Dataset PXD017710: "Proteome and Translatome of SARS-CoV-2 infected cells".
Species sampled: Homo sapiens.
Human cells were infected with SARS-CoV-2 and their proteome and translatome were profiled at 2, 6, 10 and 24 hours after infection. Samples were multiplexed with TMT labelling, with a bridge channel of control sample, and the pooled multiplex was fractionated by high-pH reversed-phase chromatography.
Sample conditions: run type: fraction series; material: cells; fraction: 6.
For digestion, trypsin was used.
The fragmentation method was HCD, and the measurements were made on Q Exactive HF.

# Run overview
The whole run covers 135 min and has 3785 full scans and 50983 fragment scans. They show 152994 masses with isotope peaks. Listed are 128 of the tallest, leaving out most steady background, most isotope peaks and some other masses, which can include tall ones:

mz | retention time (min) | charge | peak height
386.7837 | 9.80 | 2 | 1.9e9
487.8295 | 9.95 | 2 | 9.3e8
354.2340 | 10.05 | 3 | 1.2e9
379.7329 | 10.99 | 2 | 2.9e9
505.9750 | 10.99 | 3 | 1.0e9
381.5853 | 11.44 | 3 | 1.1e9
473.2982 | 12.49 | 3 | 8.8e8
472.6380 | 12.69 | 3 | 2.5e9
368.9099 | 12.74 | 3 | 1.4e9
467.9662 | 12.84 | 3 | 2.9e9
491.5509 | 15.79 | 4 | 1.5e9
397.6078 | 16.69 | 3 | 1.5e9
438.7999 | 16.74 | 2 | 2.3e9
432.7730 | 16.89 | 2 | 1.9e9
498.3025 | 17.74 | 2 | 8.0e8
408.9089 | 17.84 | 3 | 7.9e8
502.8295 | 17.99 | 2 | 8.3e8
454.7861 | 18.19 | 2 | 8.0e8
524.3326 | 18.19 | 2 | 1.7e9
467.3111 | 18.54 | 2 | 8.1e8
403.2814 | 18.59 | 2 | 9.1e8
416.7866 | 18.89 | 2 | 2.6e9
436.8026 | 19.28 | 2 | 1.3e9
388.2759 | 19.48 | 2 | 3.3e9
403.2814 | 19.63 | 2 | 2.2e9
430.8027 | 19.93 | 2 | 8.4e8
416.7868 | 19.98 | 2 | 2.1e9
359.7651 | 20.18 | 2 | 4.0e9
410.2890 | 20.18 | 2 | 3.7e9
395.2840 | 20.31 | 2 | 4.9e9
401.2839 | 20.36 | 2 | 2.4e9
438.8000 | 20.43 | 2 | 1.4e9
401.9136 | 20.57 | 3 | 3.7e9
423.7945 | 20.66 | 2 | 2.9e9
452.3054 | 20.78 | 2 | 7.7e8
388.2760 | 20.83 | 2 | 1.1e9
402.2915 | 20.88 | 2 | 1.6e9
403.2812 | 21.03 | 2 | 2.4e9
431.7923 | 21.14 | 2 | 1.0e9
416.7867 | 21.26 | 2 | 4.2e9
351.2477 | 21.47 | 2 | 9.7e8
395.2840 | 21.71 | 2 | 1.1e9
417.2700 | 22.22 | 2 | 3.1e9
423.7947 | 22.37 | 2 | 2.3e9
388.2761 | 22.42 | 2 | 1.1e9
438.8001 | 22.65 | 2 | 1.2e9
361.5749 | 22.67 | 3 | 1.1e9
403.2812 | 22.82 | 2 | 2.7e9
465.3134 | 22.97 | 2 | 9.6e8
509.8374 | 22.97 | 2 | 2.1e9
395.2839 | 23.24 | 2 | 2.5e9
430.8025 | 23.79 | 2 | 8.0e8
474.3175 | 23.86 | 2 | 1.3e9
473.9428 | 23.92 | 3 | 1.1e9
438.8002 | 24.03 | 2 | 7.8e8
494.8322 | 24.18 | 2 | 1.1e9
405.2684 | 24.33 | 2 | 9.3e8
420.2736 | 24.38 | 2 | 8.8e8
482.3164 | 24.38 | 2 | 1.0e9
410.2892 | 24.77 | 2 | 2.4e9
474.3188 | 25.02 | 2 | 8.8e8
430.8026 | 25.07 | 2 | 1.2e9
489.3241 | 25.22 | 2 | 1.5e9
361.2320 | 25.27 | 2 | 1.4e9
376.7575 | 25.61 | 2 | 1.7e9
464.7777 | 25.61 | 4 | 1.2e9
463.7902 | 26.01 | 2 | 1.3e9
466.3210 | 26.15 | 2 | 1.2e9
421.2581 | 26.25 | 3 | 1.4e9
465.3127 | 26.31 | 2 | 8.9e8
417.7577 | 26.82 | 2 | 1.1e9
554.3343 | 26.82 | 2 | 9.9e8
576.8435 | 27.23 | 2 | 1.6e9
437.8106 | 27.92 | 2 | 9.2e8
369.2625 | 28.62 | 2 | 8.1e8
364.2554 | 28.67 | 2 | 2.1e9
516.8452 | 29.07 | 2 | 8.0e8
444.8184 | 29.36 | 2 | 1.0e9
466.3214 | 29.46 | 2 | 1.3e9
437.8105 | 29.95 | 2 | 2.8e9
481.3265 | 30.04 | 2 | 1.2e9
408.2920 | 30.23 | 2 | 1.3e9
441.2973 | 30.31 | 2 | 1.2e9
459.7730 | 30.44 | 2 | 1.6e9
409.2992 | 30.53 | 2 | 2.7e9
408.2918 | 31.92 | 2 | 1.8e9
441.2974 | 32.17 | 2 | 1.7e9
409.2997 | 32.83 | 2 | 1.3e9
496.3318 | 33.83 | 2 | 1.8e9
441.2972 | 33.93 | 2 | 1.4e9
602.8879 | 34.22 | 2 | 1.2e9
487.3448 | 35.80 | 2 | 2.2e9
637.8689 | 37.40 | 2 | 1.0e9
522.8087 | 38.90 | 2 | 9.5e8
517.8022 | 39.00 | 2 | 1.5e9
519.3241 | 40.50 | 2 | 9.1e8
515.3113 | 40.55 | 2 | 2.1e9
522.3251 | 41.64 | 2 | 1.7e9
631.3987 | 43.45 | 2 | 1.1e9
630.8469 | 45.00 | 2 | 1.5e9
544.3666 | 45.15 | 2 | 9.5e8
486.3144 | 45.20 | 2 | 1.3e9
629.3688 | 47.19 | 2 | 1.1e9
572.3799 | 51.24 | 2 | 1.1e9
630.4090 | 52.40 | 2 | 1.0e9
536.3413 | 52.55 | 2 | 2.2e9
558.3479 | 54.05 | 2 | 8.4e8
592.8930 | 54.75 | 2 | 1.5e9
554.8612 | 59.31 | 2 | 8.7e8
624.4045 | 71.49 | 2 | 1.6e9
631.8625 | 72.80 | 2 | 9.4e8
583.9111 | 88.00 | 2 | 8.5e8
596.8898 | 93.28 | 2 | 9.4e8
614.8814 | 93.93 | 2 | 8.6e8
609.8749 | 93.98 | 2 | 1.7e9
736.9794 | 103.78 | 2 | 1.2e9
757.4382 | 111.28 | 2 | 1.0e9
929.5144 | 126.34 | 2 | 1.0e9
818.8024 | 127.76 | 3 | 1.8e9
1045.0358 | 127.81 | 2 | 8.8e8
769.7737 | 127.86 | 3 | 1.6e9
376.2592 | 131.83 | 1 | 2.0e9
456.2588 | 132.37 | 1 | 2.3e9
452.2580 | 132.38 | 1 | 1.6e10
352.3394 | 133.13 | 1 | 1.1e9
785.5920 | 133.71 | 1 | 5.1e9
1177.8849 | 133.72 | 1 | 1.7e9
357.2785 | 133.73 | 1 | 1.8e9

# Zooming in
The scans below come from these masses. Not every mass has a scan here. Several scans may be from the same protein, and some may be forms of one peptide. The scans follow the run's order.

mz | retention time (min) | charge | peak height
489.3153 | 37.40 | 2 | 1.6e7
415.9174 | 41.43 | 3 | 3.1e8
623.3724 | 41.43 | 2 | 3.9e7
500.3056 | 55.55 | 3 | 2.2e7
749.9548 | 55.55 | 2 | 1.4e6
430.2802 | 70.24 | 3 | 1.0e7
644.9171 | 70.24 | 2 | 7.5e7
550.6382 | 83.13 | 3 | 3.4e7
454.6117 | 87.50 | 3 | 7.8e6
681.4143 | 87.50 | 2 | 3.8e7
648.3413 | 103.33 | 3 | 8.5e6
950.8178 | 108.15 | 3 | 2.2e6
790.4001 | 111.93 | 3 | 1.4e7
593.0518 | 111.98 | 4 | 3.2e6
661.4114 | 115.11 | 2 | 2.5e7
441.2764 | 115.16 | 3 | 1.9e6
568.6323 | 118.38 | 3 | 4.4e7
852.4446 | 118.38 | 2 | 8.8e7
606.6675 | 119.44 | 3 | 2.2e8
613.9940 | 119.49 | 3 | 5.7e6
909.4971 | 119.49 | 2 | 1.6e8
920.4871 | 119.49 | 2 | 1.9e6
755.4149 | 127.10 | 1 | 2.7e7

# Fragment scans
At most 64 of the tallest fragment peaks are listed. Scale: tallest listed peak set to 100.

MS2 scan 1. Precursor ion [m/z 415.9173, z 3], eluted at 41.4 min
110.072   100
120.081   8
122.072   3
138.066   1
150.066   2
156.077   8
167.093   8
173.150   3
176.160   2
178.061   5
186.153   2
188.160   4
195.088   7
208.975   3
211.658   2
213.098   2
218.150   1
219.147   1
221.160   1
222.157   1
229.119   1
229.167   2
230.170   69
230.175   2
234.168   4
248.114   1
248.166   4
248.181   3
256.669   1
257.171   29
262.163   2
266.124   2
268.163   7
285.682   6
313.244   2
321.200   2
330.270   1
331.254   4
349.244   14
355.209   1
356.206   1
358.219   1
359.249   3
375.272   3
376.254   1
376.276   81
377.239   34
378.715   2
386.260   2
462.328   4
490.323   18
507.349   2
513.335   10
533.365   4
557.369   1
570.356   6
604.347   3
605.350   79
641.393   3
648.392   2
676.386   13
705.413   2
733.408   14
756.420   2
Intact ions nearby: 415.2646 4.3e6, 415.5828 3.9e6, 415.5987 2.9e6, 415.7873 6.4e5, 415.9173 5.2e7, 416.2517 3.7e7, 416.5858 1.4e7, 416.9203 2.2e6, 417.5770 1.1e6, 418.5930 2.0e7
Ranking: {"[TMT6plex]-FLDAGHK[TMT6plex]": "99%"}
Protein: Protein disulfide-isomerase A3 (PDIA3, P30101)
Fragment annotation: 376.276 = y1; 513.335 = y2; 257.171 = y2 2+; 570.356 = y3; 285.682 = y3 2+; 641.393 = y4; 321.200 = y4 2+; 756.420 = y5; 378.715 = y5 2+; 377.239 = b1; 490.323 = b2; 605.350 = b3; 676.386 = b4; 733.408 = b5; 359.249 = y1-NH3; 349.244 = a1; 462.328 = a2; 648.392 = a4; 705.413 = a5; 167.093 = int(GH-CO); 195.088 = int(GH); 229.119 = int(LD); 266.124 = int(AGH); 110.072 = imm. H; 120.081 = imm. F; 230.170 = cleaved tag

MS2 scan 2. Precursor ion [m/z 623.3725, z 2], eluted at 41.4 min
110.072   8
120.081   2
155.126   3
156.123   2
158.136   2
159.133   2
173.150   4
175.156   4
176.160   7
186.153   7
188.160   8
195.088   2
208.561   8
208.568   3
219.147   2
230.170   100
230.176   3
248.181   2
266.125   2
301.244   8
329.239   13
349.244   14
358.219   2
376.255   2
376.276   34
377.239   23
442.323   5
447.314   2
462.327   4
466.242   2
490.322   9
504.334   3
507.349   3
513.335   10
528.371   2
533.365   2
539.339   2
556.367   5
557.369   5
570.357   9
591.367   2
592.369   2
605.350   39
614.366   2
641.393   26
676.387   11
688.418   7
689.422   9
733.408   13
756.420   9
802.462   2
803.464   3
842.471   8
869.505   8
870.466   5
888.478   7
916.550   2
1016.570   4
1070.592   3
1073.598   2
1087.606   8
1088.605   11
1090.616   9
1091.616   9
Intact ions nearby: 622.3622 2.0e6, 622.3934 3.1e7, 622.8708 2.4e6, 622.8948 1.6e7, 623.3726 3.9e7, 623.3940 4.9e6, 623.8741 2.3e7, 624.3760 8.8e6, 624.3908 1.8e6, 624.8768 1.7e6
Same neutral mass as scan 1, in a different charge state and at about the same time. The peaks in common include scan 1's b3, b4, b5, y1, y2, y3, y4 and y5.
Ranking: {"[TMT6plex]-FLDAGHK[TMT6plex]": "99%"}
Protein: Protein disulfide-isomerase A3 (PDIA3, P30101)
Fragment annotation: 376.276 = y1; 513.335 = y2; 570.357 = y3; 641.393 = y4; 756.420 = y5; 869.505 = y6; 377.239 = b1; 490.322 = b2; 605.350 = b3; 676.387 = b4; 733.408 = b5; 870.466 = b6; 349.244 = a1; 462.327 = a2; 842.471 = a6; 614.366 = precursor-H2O 2+; 195.088 = int(GH); 266.125 = int(AGH); 110.072 = imm. H; 120.081 = imm. F; 230.170 = cleaved tag
Apparently also in the isolation window: [TMT6plex]-VLNPSGAK[TMT6plex], charge 2, m/z 622.39; its peaks: 442.323 = b2; 447.314 = y2; 504.334 = y3; 556.367 = b3; 591.367 = y4; 688.418 = y5; 802.462 = y6

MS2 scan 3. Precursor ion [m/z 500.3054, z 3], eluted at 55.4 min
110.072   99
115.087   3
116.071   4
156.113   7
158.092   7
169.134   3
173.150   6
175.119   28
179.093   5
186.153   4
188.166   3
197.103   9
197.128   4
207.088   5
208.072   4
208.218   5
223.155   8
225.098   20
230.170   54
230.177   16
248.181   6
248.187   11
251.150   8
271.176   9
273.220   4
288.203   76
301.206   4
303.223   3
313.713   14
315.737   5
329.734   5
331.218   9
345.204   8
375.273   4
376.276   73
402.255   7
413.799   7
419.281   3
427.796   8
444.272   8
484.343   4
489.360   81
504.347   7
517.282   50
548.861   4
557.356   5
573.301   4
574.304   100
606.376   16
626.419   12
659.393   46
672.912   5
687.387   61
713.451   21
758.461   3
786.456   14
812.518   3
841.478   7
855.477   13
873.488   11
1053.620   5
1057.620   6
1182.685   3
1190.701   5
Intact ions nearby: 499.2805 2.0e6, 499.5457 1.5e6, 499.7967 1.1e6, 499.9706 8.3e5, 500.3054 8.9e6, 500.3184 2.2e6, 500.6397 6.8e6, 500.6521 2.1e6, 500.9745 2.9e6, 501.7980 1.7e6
Ranking: {"[TMT6plex]-TADGIVSHLK[TMT6plex]": "99%"}
Protein: Protein disulfide-isomerase A3 (PDIA3, P30101)
Fragment annotation: 376.276 = y1; 489.360 = y2; 626.419 = y3; 313.713 = y3 2+; 713.451 = y4; 812.518 = y5; 331.218 = b1; 402.255 = b2; 517.282 = b3; 574.304 = b4; 687.387 = b5; 786.456 = b6; 873.488 = b7; 855.477 = b7-H2O; 303.223 = a1; 659.393 = a5; 758.461 = a6; 197.103 = int(SH-CO); 207.088 = int(SH-H2O); 223.155 = int(HL-CO); 225.098 = int(SH); 251.150 = int(HL); 110.072 = imm. H; 230.170 = cleaved tag

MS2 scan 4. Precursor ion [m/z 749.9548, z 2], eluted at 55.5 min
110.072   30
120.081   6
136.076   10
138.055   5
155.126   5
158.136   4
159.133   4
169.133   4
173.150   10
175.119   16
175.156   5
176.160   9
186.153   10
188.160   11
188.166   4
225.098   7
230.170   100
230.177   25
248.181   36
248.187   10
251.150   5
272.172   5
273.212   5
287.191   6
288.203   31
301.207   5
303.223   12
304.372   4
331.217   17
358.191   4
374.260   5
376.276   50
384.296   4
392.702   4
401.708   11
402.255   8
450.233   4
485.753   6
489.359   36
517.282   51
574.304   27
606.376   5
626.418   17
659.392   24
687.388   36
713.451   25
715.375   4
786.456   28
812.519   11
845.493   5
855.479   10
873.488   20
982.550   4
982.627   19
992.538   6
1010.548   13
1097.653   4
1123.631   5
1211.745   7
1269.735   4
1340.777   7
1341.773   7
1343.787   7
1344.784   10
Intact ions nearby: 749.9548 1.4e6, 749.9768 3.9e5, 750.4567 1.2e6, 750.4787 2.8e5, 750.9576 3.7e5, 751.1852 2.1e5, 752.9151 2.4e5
The same neutral mass as scan 3, at another charge and at about the same time. The peaks in common include scan 3's b5, b6, b7, y1, y2, y3, y4 and y5.
Ranking: {"[TMT6plex]-TADGIVSHLK[TMT6plex]": "99%"}
Protein: Protein disulfide-isomerase A3 (PDIA3, P30101)
Fragment annotation: 376.276 = y1; 489.359 = y2; 626.418 = y3; 713.451 = y4; 812.519 = y5; 982.627 = y7; 1097.653 = y8; 331.217 = b1; 402.255 = b2; 517.282 = b3; 574.304 = b4; 687.388 = b5; 786.456 = b6; 873.488 = b7; 1010.548 = b8; 1123.631 = b9; 855.479 = b7-H2O; 992.538 = b8-H2O; 303.223 = a1; 374.260 = a2; 659.392 = a5; 845.493 = a7; 982.550 = a8; 225.098 = int(SH); 251.150 = int(HL); 110.072 = imm. H; 230.170 = cleaved tag

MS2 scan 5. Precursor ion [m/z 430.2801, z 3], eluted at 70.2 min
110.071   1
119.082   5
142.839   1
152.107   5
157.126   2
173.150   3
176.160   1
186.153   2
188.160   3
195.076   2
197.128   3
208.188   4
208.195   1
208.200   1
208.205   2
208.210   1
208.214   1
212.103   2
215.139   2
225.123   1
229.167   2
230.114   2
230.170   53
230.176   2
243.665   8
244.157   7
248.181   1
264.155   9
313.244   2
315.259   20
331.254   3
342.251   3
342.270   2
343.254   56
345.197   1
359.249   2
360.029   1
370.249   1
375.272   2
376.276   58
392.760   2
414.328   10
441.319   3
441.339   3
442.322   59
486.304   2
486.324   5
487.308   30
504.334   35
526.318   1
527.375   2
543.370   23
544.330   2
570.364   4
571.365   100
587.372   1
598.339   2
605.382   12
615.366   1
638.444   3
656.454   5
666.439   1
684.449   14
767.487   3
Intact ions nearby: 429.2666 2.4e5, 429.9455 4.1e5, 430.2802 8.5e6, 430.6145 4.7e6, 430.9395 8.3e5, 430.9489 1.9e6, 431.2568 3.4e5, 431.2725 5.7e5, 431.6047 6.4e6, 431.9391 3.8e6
Ranking: {"[TMT6plex]-LVELTQK[TMT6plex]": "99%"}
Protein: Leucine-rich PPR motif-containing protein, mitochondrial (LRPPRC, P42704) (or a close relative)
Fragment annotation: 376.276 = y1; 504.334 = y2; 605.382 = y3; 343.254 = b1; 442.322 = b2; 571.365 = b3; 684.449 = b4; 359.249 = y1-NH3; 486.324 = y2-H2O; 487.308 = y2-NH3; 244.157 = y2-NH3 2+; 587.372 = y3-H2O; 666.439 = b4-H2O; 767.487 = b5-H2O; 315.259 = a1; 414.328 = a2; 543.370 = a3; 656.454 = a4; 197.128 = int(LT-H2O); 212.103 = int(TQ-H2O); 215.139 = int(LT); 230.114 = int(TQ); 230.170 = cleaved tag

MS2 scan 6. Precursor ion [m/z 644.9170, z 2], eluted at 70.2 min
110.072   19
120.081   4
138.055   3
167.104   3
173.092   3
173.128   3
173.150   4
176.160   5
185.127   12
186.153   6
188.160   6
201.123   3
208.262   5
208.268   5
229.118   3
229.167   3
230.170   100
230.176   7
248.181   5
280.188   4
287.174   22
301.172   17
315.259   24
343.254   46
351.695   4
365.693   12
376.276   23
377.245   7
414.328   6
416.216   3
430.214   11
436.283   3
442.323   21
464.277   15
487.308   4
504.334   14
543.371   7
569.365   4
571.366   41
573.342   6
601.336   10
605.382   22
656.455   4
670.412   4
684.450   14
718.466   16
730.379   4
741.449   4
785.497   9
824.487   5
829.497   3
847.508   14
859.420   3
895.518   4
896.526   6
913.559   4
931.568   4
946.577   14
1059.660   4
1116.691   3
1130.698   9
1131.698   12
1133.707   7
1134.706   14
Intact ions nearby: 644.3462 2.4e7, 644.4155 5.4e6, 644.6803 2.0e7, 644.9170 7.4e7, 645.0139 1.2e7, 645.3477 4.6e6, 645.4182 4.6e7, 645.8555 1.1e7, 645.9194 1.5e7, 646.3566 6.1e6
Same neutral mass as scan 5, in a different charge state and at about the same time. Recurring here: scan 5's b1, b2, b3, b4, y1, y2 and y3.
Ranking: {"[TMT6plex]-LVELTQK[TMT6plex]": "99%"}
Protein: Leucine-rich PPR motif-containing protein, mitochondrial (LRPPRC, P42704) (or a close relative)
Fragment annotation: 376.276 = y1; 504.334 = y2; 605.382 = y3; 718.466 = y4; 847.508 = y5; 946.577 = y6; 343.254 = b1; 442.323 = b2; 571.366 = b3; 684.450 = b4; 785.497 = b5; 913.559 = b6; 487.308 = y2-NH3; 829.497 = y5-H2O; 896.526 = b6-NH3; 315.259 = a1; 414.328 = a2; 543.371 = a3; 656.455 = a4; 201.123 = int(VE-CO); 229.118 = int(VE); 230.170 = cleaved tag

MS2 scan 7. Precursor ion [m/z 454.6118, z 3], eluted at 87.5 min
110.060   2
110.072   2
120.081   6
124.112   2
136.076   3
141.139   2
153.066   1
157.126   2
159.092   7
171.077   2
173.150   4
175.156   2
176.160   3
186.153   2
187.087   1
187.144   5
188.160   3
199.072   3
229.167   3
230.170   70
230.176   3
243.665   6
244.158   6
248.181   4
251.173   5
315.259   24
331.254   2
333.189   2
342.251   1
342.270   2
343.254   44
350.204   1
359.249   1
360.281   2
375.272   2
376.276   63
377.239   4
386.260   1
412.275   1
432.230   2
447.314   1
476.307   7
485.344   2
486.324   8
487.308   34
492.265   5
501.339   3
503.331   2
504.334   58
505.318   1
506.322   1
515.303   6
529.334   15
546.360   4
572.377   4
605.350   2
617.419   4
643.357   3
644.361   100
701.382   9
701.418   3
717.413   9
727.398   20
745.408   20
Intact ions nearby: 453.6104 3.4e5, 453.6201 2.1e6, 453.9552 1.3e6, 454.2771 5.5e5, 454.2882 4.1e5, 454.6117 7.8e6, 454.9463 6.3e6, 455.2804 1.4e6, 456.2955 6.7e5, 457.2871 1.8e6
Ranking: {"[TMT6plex]-IWDTLQK[TMT6plex]": "99%"}
Protein: Leucine-rich PPR motif-containing protein, mitochondrial (LRPPRC, P42704)
Fragment annotation: 376.276 = y1; 504.334 = y2; 617.419 = y3; 343.254 = b1; 529.334 = b2; 644.361 = b3; 745.408 = b4; 359.249 = y1-NH3; 486.324 = y2-H2O; 487.308 = y2-NH3; 244.158 = y2-NH3 2+; 727.398 = b4-H2O; 315.259 = a1; 501.339 = a2; 717.413 = a4; 159.092 = imm. W; 230.170 = cleaved tag

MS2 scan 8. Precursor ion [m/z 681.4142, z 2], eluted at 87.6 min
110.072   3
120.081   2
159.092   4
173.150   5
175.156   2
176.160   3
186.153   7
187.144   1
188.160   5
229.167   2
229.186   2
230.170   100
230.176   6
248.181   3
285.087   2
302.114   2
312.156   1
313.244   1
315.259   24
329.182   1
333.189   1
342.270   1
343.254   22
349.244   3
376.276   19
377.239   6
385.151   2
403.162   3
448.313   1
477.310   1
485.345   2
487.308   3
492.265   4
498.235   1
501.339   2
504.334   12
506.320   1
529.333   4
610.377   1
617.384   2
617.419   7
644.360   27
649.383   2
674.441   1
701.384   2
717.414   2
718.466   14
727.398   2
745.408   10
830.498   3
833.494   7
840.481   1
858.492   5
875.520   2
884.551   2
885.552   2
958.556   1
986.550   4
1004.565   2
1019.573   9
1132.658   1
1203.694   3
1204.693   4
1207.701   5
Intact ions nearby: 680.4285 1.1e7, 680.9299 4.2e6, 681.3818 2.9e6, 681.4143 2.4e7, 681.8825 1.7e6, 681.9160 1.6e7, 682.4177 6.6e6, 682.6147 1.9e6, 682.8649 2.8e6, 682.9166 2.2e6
The same neutral mass as scan 7, at another charge and at about the same time. Shared peaks include that scan's b1, b2, b3, b4, y1, y2 and y3.
Ranking: {"[TMT6plex]-IWDTLQK[TMT6plex]": "99%"}
Protein: Leucine-rich PPR motif-containing protein, mitochondrial (LRPPRC, P42704)
Fragment annotation: 376.276 = y1; 504.334 = y2; 617.419 = y3; 718.466 = y4; 833.494 = y5; 1019.573 = y6; 343.254 = b1; 529.333 = b2; 644.360 = b3; 745.408 = b4; 858.492 = b5; 986.550 = b6; 487.308 = y2-NH3; 727.398 = b4-H2O; 840.481 = b5-H2O; 315.259 = a1; 501.339 = a2; 717.414 = a4; 830.498 = a5; 958.556 = a6; 302.114 = int(WD); 385.151 = int(WDT-H2O); 403.162 = int(WDT); 159.092 = imm. W; 230.170 = cleaved tag

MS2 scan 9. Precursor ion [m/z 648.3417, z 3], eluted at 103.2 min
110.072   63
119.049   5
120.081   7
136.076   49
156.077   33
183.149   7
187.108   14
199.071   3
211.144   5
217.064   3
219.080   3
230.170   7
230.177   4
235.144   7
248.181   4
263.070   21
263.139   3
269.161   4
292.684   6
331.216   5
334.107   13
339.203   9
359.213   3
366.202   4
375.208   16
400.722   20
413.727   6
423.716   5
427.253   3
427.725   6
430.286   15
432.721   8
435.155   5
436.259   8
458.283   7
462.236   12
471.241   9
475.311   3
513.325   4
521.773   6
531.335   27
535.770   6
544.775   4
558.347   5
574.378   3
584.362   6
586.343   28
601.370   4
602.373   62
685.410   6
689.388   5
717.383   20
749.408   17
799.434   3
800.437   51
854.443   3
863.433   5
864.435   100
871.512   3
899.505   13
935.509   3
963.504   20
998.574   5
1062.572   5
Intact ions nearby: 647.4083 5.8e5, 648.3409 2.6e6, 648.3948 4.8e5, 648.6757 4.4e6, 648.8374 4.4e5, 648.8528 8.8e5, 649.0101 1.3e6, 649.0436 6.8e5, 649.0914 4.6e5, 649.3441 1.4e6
Ranking: {"[TMT6plex]-EVQMHSFPLQFTLH": "99%"}
Protein: Leucine-rich PPR motif-containing protein, mitochondrial (LRPPRC, P42704)
Fragment annotation: 156.077 = y1; 269.161 = y2; 359.213 = b1; 458.283 = b2; 586.343 = b3; 717.383 = b4; 854.443 = b5; 427.725 = b5 2+; 471.241 = b6 2+; 544.775 = b7 2+; 462.236 = b6-H2O 2+; 535.770 = b7-H2O 2+; 331.216 = a1; 430.286 = a2; 558.347 = a3; 689.388 = a4; 339.203 = int(PLQ); 110.072 = imm. H; 120.081 = imm. F; 230.170 = cleaved tag

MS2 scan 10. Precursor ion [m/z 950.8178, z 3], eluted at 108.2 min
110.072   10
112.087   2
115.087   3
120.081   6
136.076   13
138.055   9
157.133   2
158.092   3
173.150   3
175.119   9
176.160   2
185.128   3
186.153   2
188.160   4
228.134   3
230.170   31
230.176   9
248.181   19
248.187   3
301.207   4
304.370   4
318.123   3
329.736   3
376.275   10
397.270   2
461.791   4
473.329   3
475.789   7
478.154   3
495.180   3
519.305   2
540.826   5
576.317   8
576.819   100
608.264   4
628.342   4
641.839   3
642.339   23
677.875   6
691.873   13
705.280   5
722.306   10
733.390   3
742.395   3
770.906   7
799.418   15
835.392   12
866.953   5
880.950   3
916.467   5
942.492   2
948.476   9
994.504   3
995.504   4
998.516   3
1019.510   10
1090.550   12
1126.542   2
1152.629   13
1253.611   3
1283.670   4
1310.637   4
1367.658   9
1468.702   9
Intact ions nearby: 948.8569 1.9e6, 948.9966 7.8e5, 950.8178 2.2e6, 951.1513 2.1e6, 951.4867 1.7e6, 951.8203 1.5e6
Ranking: {"[TMT6plex]-AK[TMT6plex]YESDMVTGGYAALINLC[Carbamidomethyl]C[Carbamidomethyl]R": "99%"}
Protein: Leucine-rich PPR motif-containing protein, mitochondrial (LRPPRC, P42704)
Fragment annotation: 175.119 = y1; 495.180 = y3; 608.264 = y4; 722.306 = y5; 835.392 = y6; 948.476 = y7; 1019.510 = y8; 1090.550 = y9; 1253.611 = y10; 1310.637 = y11; 1367.658 = y12; 1468.702 = y13; 301.207 = b1; 329.736 = b2 2+; 475.789 = b4 2+; 519.305 = b5 2+; 1152.629 = b6; 576.819 = b6 2+; 1283.670 = b7; 642.339 = b7 2+; 691.873 = b8 2+; 742.395 = b9 2+; 770.906 = b10 2+; 799.418 = b11 2+; 880.950 = b12 2+; 916.467 = b13 2+; 158.092 = y1-NH3; 318.123 = y2-NH3; 478.154 = y3-NH3; 705.280 = y5-NH3; 733.390 = b9-H2O 2+; 157.133 = int(AL-CO); 185.128 = int(AL); 228.134 = int(IN); 112.087 = imm. R-NH3; 136.076 = imm. Y; 230.170 = cleaved tag

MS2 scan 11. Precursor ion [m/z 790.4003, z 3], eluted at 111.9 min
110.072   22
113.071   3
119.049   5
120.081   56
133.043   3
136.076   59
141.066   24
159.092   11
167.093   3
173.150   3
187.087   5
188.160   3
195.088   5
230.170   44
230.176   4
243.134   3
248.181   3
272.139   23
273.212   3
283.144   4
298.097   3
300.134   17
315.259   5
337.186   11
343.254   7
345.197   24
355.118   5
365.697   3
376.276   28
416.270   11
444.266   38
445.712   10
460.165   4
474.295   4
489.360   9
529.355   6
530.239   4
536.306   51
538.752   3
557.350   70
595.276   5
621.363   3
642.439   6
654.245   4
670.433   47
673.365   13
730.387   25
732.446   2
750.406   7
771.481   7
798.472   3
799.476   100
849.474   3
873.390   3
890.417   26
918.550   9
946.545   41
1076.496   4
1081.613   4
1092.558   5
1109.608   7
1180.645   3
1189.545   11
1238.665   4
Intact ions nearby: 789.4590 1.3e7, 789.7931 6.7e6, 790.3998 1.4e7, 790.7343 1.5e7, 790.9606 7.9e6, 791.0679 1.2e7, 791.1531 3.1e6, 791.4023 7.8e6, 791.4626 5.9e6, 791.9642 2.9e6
Ranking: {"[TMT6plex]-LMLVEFFAP[Oxidation]WC[Carbamidomethyl]GHC[Carbamidomethyl]K[TMT6plex]": "90%"}
Protein: Protein disulfide-isomerase A3 (PDIA3, P30101)
Fragment annotation: 376.276 = y1; 536.306 = y2; 673.365 = y3; 337.186 = y3 2+; 730.387 = y4; 365.697 = y4 2+; 890.417 = y5; 445.712 = y5 2+; 1076.496 = y6; 538.752 = y6 2+; 1189.545 = y7; 595.276 = y7 2+; 343.254 = b1; 474.295 = b2; 873.390 = y5-NH3; 530.239 = y6-NH3 2+; 315.259 = a1; 355.118 = int(C[Carbamidomethyl]GH); 460.165 = int(P[Oxidation]WC[Carbamidomethyl]); 654.245 = int(P[Oxidation]WC[Carbamidomethyl]GH); 110.072 = imm. H; 120.081 = imm. F; 133.043 = imm. C(cam); 159.092 = imm. W; 230.170 = cleaved tag

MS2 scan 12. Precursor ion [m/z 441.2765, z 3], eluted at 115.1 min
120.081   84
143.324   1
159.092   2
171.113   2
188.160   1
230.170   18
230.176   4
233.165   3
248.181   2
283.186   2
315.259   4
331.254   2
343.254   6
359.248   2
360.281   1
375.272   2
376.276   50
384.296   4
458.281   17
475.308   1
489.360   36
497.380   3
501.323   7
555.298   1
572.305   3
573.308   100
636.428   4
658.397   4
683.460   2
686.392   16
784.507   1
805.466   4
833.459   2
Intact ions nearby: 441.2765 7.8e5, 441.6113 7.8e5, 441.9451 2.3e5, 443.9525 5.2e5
Ranking: {"[TMT6plex]-LDDLFLK[TMT6plex]": "99%"}
Protein: Leucine-rich PPR motif-containing protein, mitochondrial (LRPPRC, P42704)
Fragment annotation: 376.276 = y1; 489.360 = y2; 636.428 = y3; 343.254 = b1; 458.281 = b2; 573.308 = b3; 686.392 = b4; 833.459 = b5; 359.248 = y1-NH3; 555.298 = b3-H2O; 315.259 = a1; 658.397 = a4; 805.466 = a5; 120.081 = imm. F; 230.170 = cleaved tag

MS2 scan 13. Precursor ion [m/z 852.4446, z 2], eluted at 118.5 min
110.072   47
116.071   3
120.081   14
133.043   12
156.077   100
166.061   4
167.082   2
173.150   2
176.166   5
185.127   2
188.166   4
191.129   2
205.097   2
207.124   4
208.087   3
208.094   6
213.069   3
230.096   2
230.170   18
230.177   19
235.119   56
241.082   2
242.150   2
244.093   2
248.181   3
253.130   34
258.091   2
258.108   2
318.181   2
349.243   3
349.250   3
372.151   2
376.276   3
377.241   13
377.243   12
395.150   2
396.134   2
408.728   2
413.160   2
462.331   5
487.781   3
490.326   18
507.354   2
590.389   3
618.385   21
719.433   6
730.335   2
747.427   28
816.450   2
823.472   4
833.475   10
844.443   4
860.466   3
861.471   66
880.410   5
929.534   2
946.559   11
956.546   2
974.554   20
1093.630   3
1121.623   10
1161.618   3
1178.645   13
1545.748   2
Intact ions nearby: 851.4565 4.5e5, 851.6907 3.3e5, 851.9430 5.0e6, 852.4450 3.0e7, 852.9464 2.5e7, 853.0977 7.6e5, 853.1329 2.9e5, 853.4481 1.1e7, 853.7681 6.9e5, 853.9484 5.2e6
Ranking: {"[TMT6plex]-FIQENIFGIC[Carbamidomethyl]PH": "99%"}
Protein: Protein disulfide-isomerase A3 (PDIA3, P30101)
Fragment annotation: 156.077 = y1; 253.130 = y2; 413.160 = y3; 730.335 = y6; 377.241 = b1; 490.326 = b2; 618.385 = b3; 747.427 = b4; 861.471 = b5; 974.554 = b6; 1121.623 = b7; 1178.645 = b8; 235.119 = y2-H2O; 395.150 = y3-H2O; 844.443 = b5-NH3; 956.546 = b6-H2O; 1161.618 = b8-NH3; 349.243 = a1; 462.331 = a2; 590.389 = a3; 719.433 = a4; 833.475 = a5; 946.559 = a6; 1093.630 = a7; 205.097 = int(FG); 230.096 = int(C[Carbamidomethyl]P-CO); 242.150 = int(IQ); 244.093 = int(EN); 258.091 = int(C[Carbamidomethyl]P); 258.108 = int(QE); 318.181 = int(IFG); 372.151 = int(QEN); 110.072 = imm. H; 120.081 = imm. F; 133.043 = imm. C(cam); 230.170 = cleaved tag

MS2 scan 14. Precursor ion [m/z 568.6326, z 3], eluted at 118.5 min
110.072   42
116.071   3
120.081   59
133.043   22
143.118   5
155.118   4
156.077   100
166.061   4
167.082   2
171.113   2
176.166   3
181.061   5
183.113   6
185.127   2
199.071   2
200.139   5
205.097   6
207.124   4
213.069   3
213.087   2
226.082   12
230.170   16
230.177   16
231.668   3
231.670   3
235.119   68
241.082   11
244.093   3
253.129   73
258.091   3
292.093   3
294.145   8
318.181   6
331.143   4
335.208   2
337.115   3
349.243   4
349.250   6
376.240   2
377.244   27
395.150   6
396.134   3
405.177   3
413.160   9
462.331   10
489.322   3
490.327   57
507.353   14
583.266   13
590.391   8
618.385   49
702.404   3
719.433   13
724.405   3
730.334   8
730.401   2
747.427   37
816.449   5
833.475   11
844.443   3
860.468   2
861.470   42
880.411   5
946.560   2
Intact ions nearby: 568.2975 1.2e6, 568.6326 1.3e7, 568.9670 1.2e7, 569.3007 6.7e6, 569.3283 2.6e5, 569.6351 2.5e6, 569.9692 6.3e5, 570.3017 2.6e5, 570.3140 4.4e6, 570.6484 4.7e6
Same neutral mass as scan 13, at another charge and at about the same time. Shared peaks include scan 13's b2, b3, b4, b5, y1, y2, y3 and y6.
Ranking: {"[TMT6plex]-FIQENIFGIC[Carbamidomethyl]PH": "99%"}
Protein: Protein disulfide-isomerase A3 (PDIA3, P30101)
Fragment annotation: 156.077 = y1; 253.129 = y2; 413.160 = y3; 583.266 = y5; 730.334 = y6; 377.244 = b1; 490.327 = b2; 618.385 = b3; 747.427 = b4; 861.470 = b5; 235.119 = y2-H2O; 395.150 = y3-H2O; 730.401 = b4-NH3; 844.443 = b5-NH3; 349.243 = a1; 462.331 = a2; 590.391 = a3; 719.433 = a4; 833.475 = a5; 143.118 = int(GI-CO); 171.113 = int(GI); 205.097 = int(FG); 226.082 = int(EN-H2O); 244.093 = int(EN); 258.091 = int(C[Carbamidomethyl]P); 318.181 = int(IFG); 331.143 = int(GIC[Carbamidomethyl]); 110.072 = imm. H; 120.081 = imm. F; 133.043 = imm. C(cam); 230.170 = cleaved tag

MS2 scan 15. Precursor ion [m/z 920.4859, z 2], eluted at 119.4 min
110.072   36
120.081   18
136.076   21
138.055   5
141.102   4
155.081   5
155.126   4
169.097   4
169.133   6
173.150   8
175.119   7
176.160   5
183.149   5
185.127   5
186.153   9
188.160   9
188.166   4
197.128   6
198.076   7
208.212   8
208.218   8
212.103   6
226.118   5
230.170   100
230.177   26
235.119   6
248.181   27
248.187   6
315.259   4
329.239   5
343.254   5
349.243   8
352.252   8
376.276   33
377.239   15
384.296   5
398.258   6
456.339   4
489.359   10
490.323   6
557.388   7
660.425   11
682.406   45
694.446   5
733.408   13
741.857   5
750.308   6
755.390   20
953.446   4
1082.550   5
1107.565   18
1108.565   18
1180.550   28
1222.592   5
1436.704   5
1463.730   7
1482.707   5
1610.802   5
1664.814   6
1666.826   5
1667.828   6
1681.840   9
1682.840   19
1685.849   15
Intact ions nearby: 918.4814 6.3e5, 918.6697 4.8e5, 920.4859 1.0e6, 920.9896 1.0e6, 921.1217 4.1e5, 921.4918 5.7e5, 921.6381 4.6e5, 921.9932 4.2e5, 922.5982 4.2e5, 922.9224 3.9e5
Ranking: {"[TMT6plex]-FLQDYFDGNLK[TMT6plex] + a sodium ion in place of a proton (+21.982 Da) (site open)": "90%"}
Protein: Protein disulfide-isomerase A3 (PDIA3, P30101)
Fragment annotation: 376.276 = y1; 489.359 = y2; 660.425 = y4; 1107.565 = y7; 1222.592 = y8; 1463.730 = y10; 377.239 = b1; 490.323 = b2; 733.408 = b4; 1180.550 = b7; 349.243 = a1; 120.081 = imm. F; 136.076 = imm. Y; 230.170 = cleaved tag; 1108.565 = y7 iso1

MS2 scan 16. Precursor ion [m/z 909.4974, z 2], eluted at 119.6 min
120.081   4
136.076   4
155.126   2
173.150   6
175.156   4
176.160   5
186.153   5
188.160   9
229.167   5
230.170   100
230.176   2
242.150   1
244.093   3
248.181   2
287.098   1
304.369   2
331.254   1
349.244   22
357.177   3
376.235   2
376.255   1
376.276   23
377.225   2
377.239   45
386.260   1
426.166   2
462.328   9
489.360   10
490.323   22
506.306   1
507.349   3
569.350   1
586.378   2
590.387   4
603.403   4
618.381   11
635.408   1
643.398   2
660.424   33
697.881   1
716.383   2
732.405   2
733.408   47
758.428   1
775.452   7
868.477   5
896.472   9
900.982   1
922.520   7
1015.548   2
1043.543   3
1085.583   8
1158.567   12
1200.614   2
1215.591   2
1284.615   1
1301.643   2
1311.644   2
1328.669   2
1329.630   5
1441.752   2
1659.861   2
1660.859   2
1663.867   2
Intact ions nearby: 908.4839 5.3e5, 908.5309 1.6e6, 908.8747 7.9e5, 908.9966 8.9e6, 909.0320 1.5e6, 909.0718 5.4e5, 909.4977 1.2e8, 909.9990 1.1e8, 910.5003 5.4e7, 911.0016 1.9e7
Relative to scan 15, this peptide measures about 21.98 Da lighter. The peaks in common include that scan's b1, b2, b4, y1, y2 and y4. Moved by the same mass: that scan's b7 to 1158.567, y7 to 1085.583, y8 to 1200.614, y10 to 1441.752.
Ranking: {"[TMT6plex]-FLQDYFDGNLK[TMT6plex]": "99%"}
Protein: Protein disulfide-isomerase A3 (PDIA3, P30101)
Fragment annotation: 376.276 = y1; 489.360 = y2; 603.403 = y3; 660.424 = y4; 775.452 = y5; 922.520 = y6; 1085.583 = y7; 1200.614 = y8; 1328.669 = y9; 1441.752 = y10; 377.239 = b1; 490.323 = b2; 618.381 = b3; 733.408 = b4; 896.472 = b5; 1043.543 = b6; 1158.567 = b7; 1215.591 = b8; 1329.630 = b9; 586.378 = y3-NH3; 643.398 = y4-NH3; 758.428 = y5-NH3; 716.383 = b4-NH3; 349.244 = a1; 462.328 = a2; 590.387 = a3; 868.477 = a5; 1015.548 = a6; 1301.643 = a9; 900.982 = precursor-NH3 2+; 242.150 = int(LQ); 244.093 = int(QD); 287.098 = int(DGN); 357.177 = int(LQD); 426.166 = int(DYF); 120.081 = imm. F; 136.076 = imm. Y; 230.170 = cleaved tag

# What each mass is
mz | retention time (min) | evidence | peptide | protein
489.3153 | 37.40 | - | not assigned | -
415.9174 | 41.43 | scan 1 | [TMT6plex]-FLDAGHK[TMT6plex] | PDIA3
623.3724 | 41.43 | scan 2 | [TMT6plex]-FLDAGHK[TMT6plex] | PDIA3
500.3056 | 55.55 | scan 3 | [TMT6plex]-TADGIVSHLK[TMT6plex] | PDIA3
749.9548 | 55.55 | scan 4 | [TMT6plex]-TADGIVSHLK[TMT6plex] | PDIA3
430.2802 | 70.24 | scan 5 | [TMT6plex]-LVELTQK[TMT6plex] | LRPPRC (or a close relative)
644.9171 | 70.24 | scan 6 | [TMT6plex]-LVELTQK[TMT6plex] | LRPPRC (or a close relative)
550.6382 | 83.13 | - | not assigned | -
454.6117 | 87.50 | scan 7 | [TMT6plex]-IWDTLQK[TMT6plex] | LRPPRC
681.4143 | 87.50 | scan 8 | [TMT6plex]-IWDTLQK[TMT6plex] | LRPPRC
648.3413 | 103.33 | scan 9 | [TMT6plex]-EVQMHSFPLQFTLH | LRPPRC
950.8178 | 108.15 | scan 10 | [TMT6plex]-AK[TMT6plex]YESDMVTGGYAALINLC[Carbamidomethyl]C[Carbamidomethyl]R | LRPPRC
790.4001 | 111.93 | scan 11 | [TMT6plex]-LMLVEFFAP[Oxidation]WC[Carbamidomethyl]GHC[Carbamidomethyl]K[TMT6plex] | PDIA3
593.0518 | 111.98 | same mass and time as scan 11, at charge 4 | [TMT6plex]-LMLVEFFAP[Oxidation]WC[Carbamidomethyl]GHC[Carbamidomethyl]K[TMT6plex] | PDIA3
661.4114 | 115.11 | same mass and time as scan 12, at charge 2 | [TMT6plex]-LDDLFLK[TMT6plex] | LRPPRC
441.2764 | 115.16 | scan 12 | [TMT6plex]-LDDLFLK[TMT6plex] | LRPPRC
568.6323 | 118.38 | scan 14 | [TMT6plex]-FIQENIFGIC[Carbamidomethyl]PH | PDIA3
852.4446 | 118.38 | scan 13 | [TMT6plex]-FIQENIFGIC[Carbamidomethyl]PH | PDIA3
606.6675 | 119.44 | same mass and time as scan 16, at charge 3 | [TMT6plex]-FLQDYFDGNLK[TMT6plex] | PDIA3
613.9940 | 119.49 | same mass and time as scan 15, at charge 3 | [TMT6plex]-FLQDYFDGNLK[TMT6plex] + a sodium ion in place of a proton (+21.982 Da) (site open) | PDIA3
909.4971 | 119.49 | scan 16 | [TMT6plex]-FLQDYFDGNLK[TMT6plex] | PDIA3
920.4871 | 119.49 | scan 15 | [TMT6plex]-FLQDYFDGNLK[TMT6plex] with a sodium ion in place of a proton (+21.982 Da) (unlocalised) | PDIA3
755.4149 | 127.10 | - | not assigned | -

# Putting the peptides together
- Scans 1, 2, 3, 4, 11, 13, 14, 15 and 16: 5 peptides of Protein disulfide-isomerase A3 (PDIA3, P30101). These scans cover residues 47-61, 120-129, 235-246, 290-296 and 352-362 of its 505 residues.
- Scans 5, 6, 7, 8, 9, 10 and 12: 5 peptides of Leucine-rich PPR motif-containing protein, mitochondrial (LRPPRC, P42704). These scans cover residues 149-155, 399-412, 703-723, 942-948 and 1351-1357 of its 1394 residues. 1 of the peptides could also come from a close relative.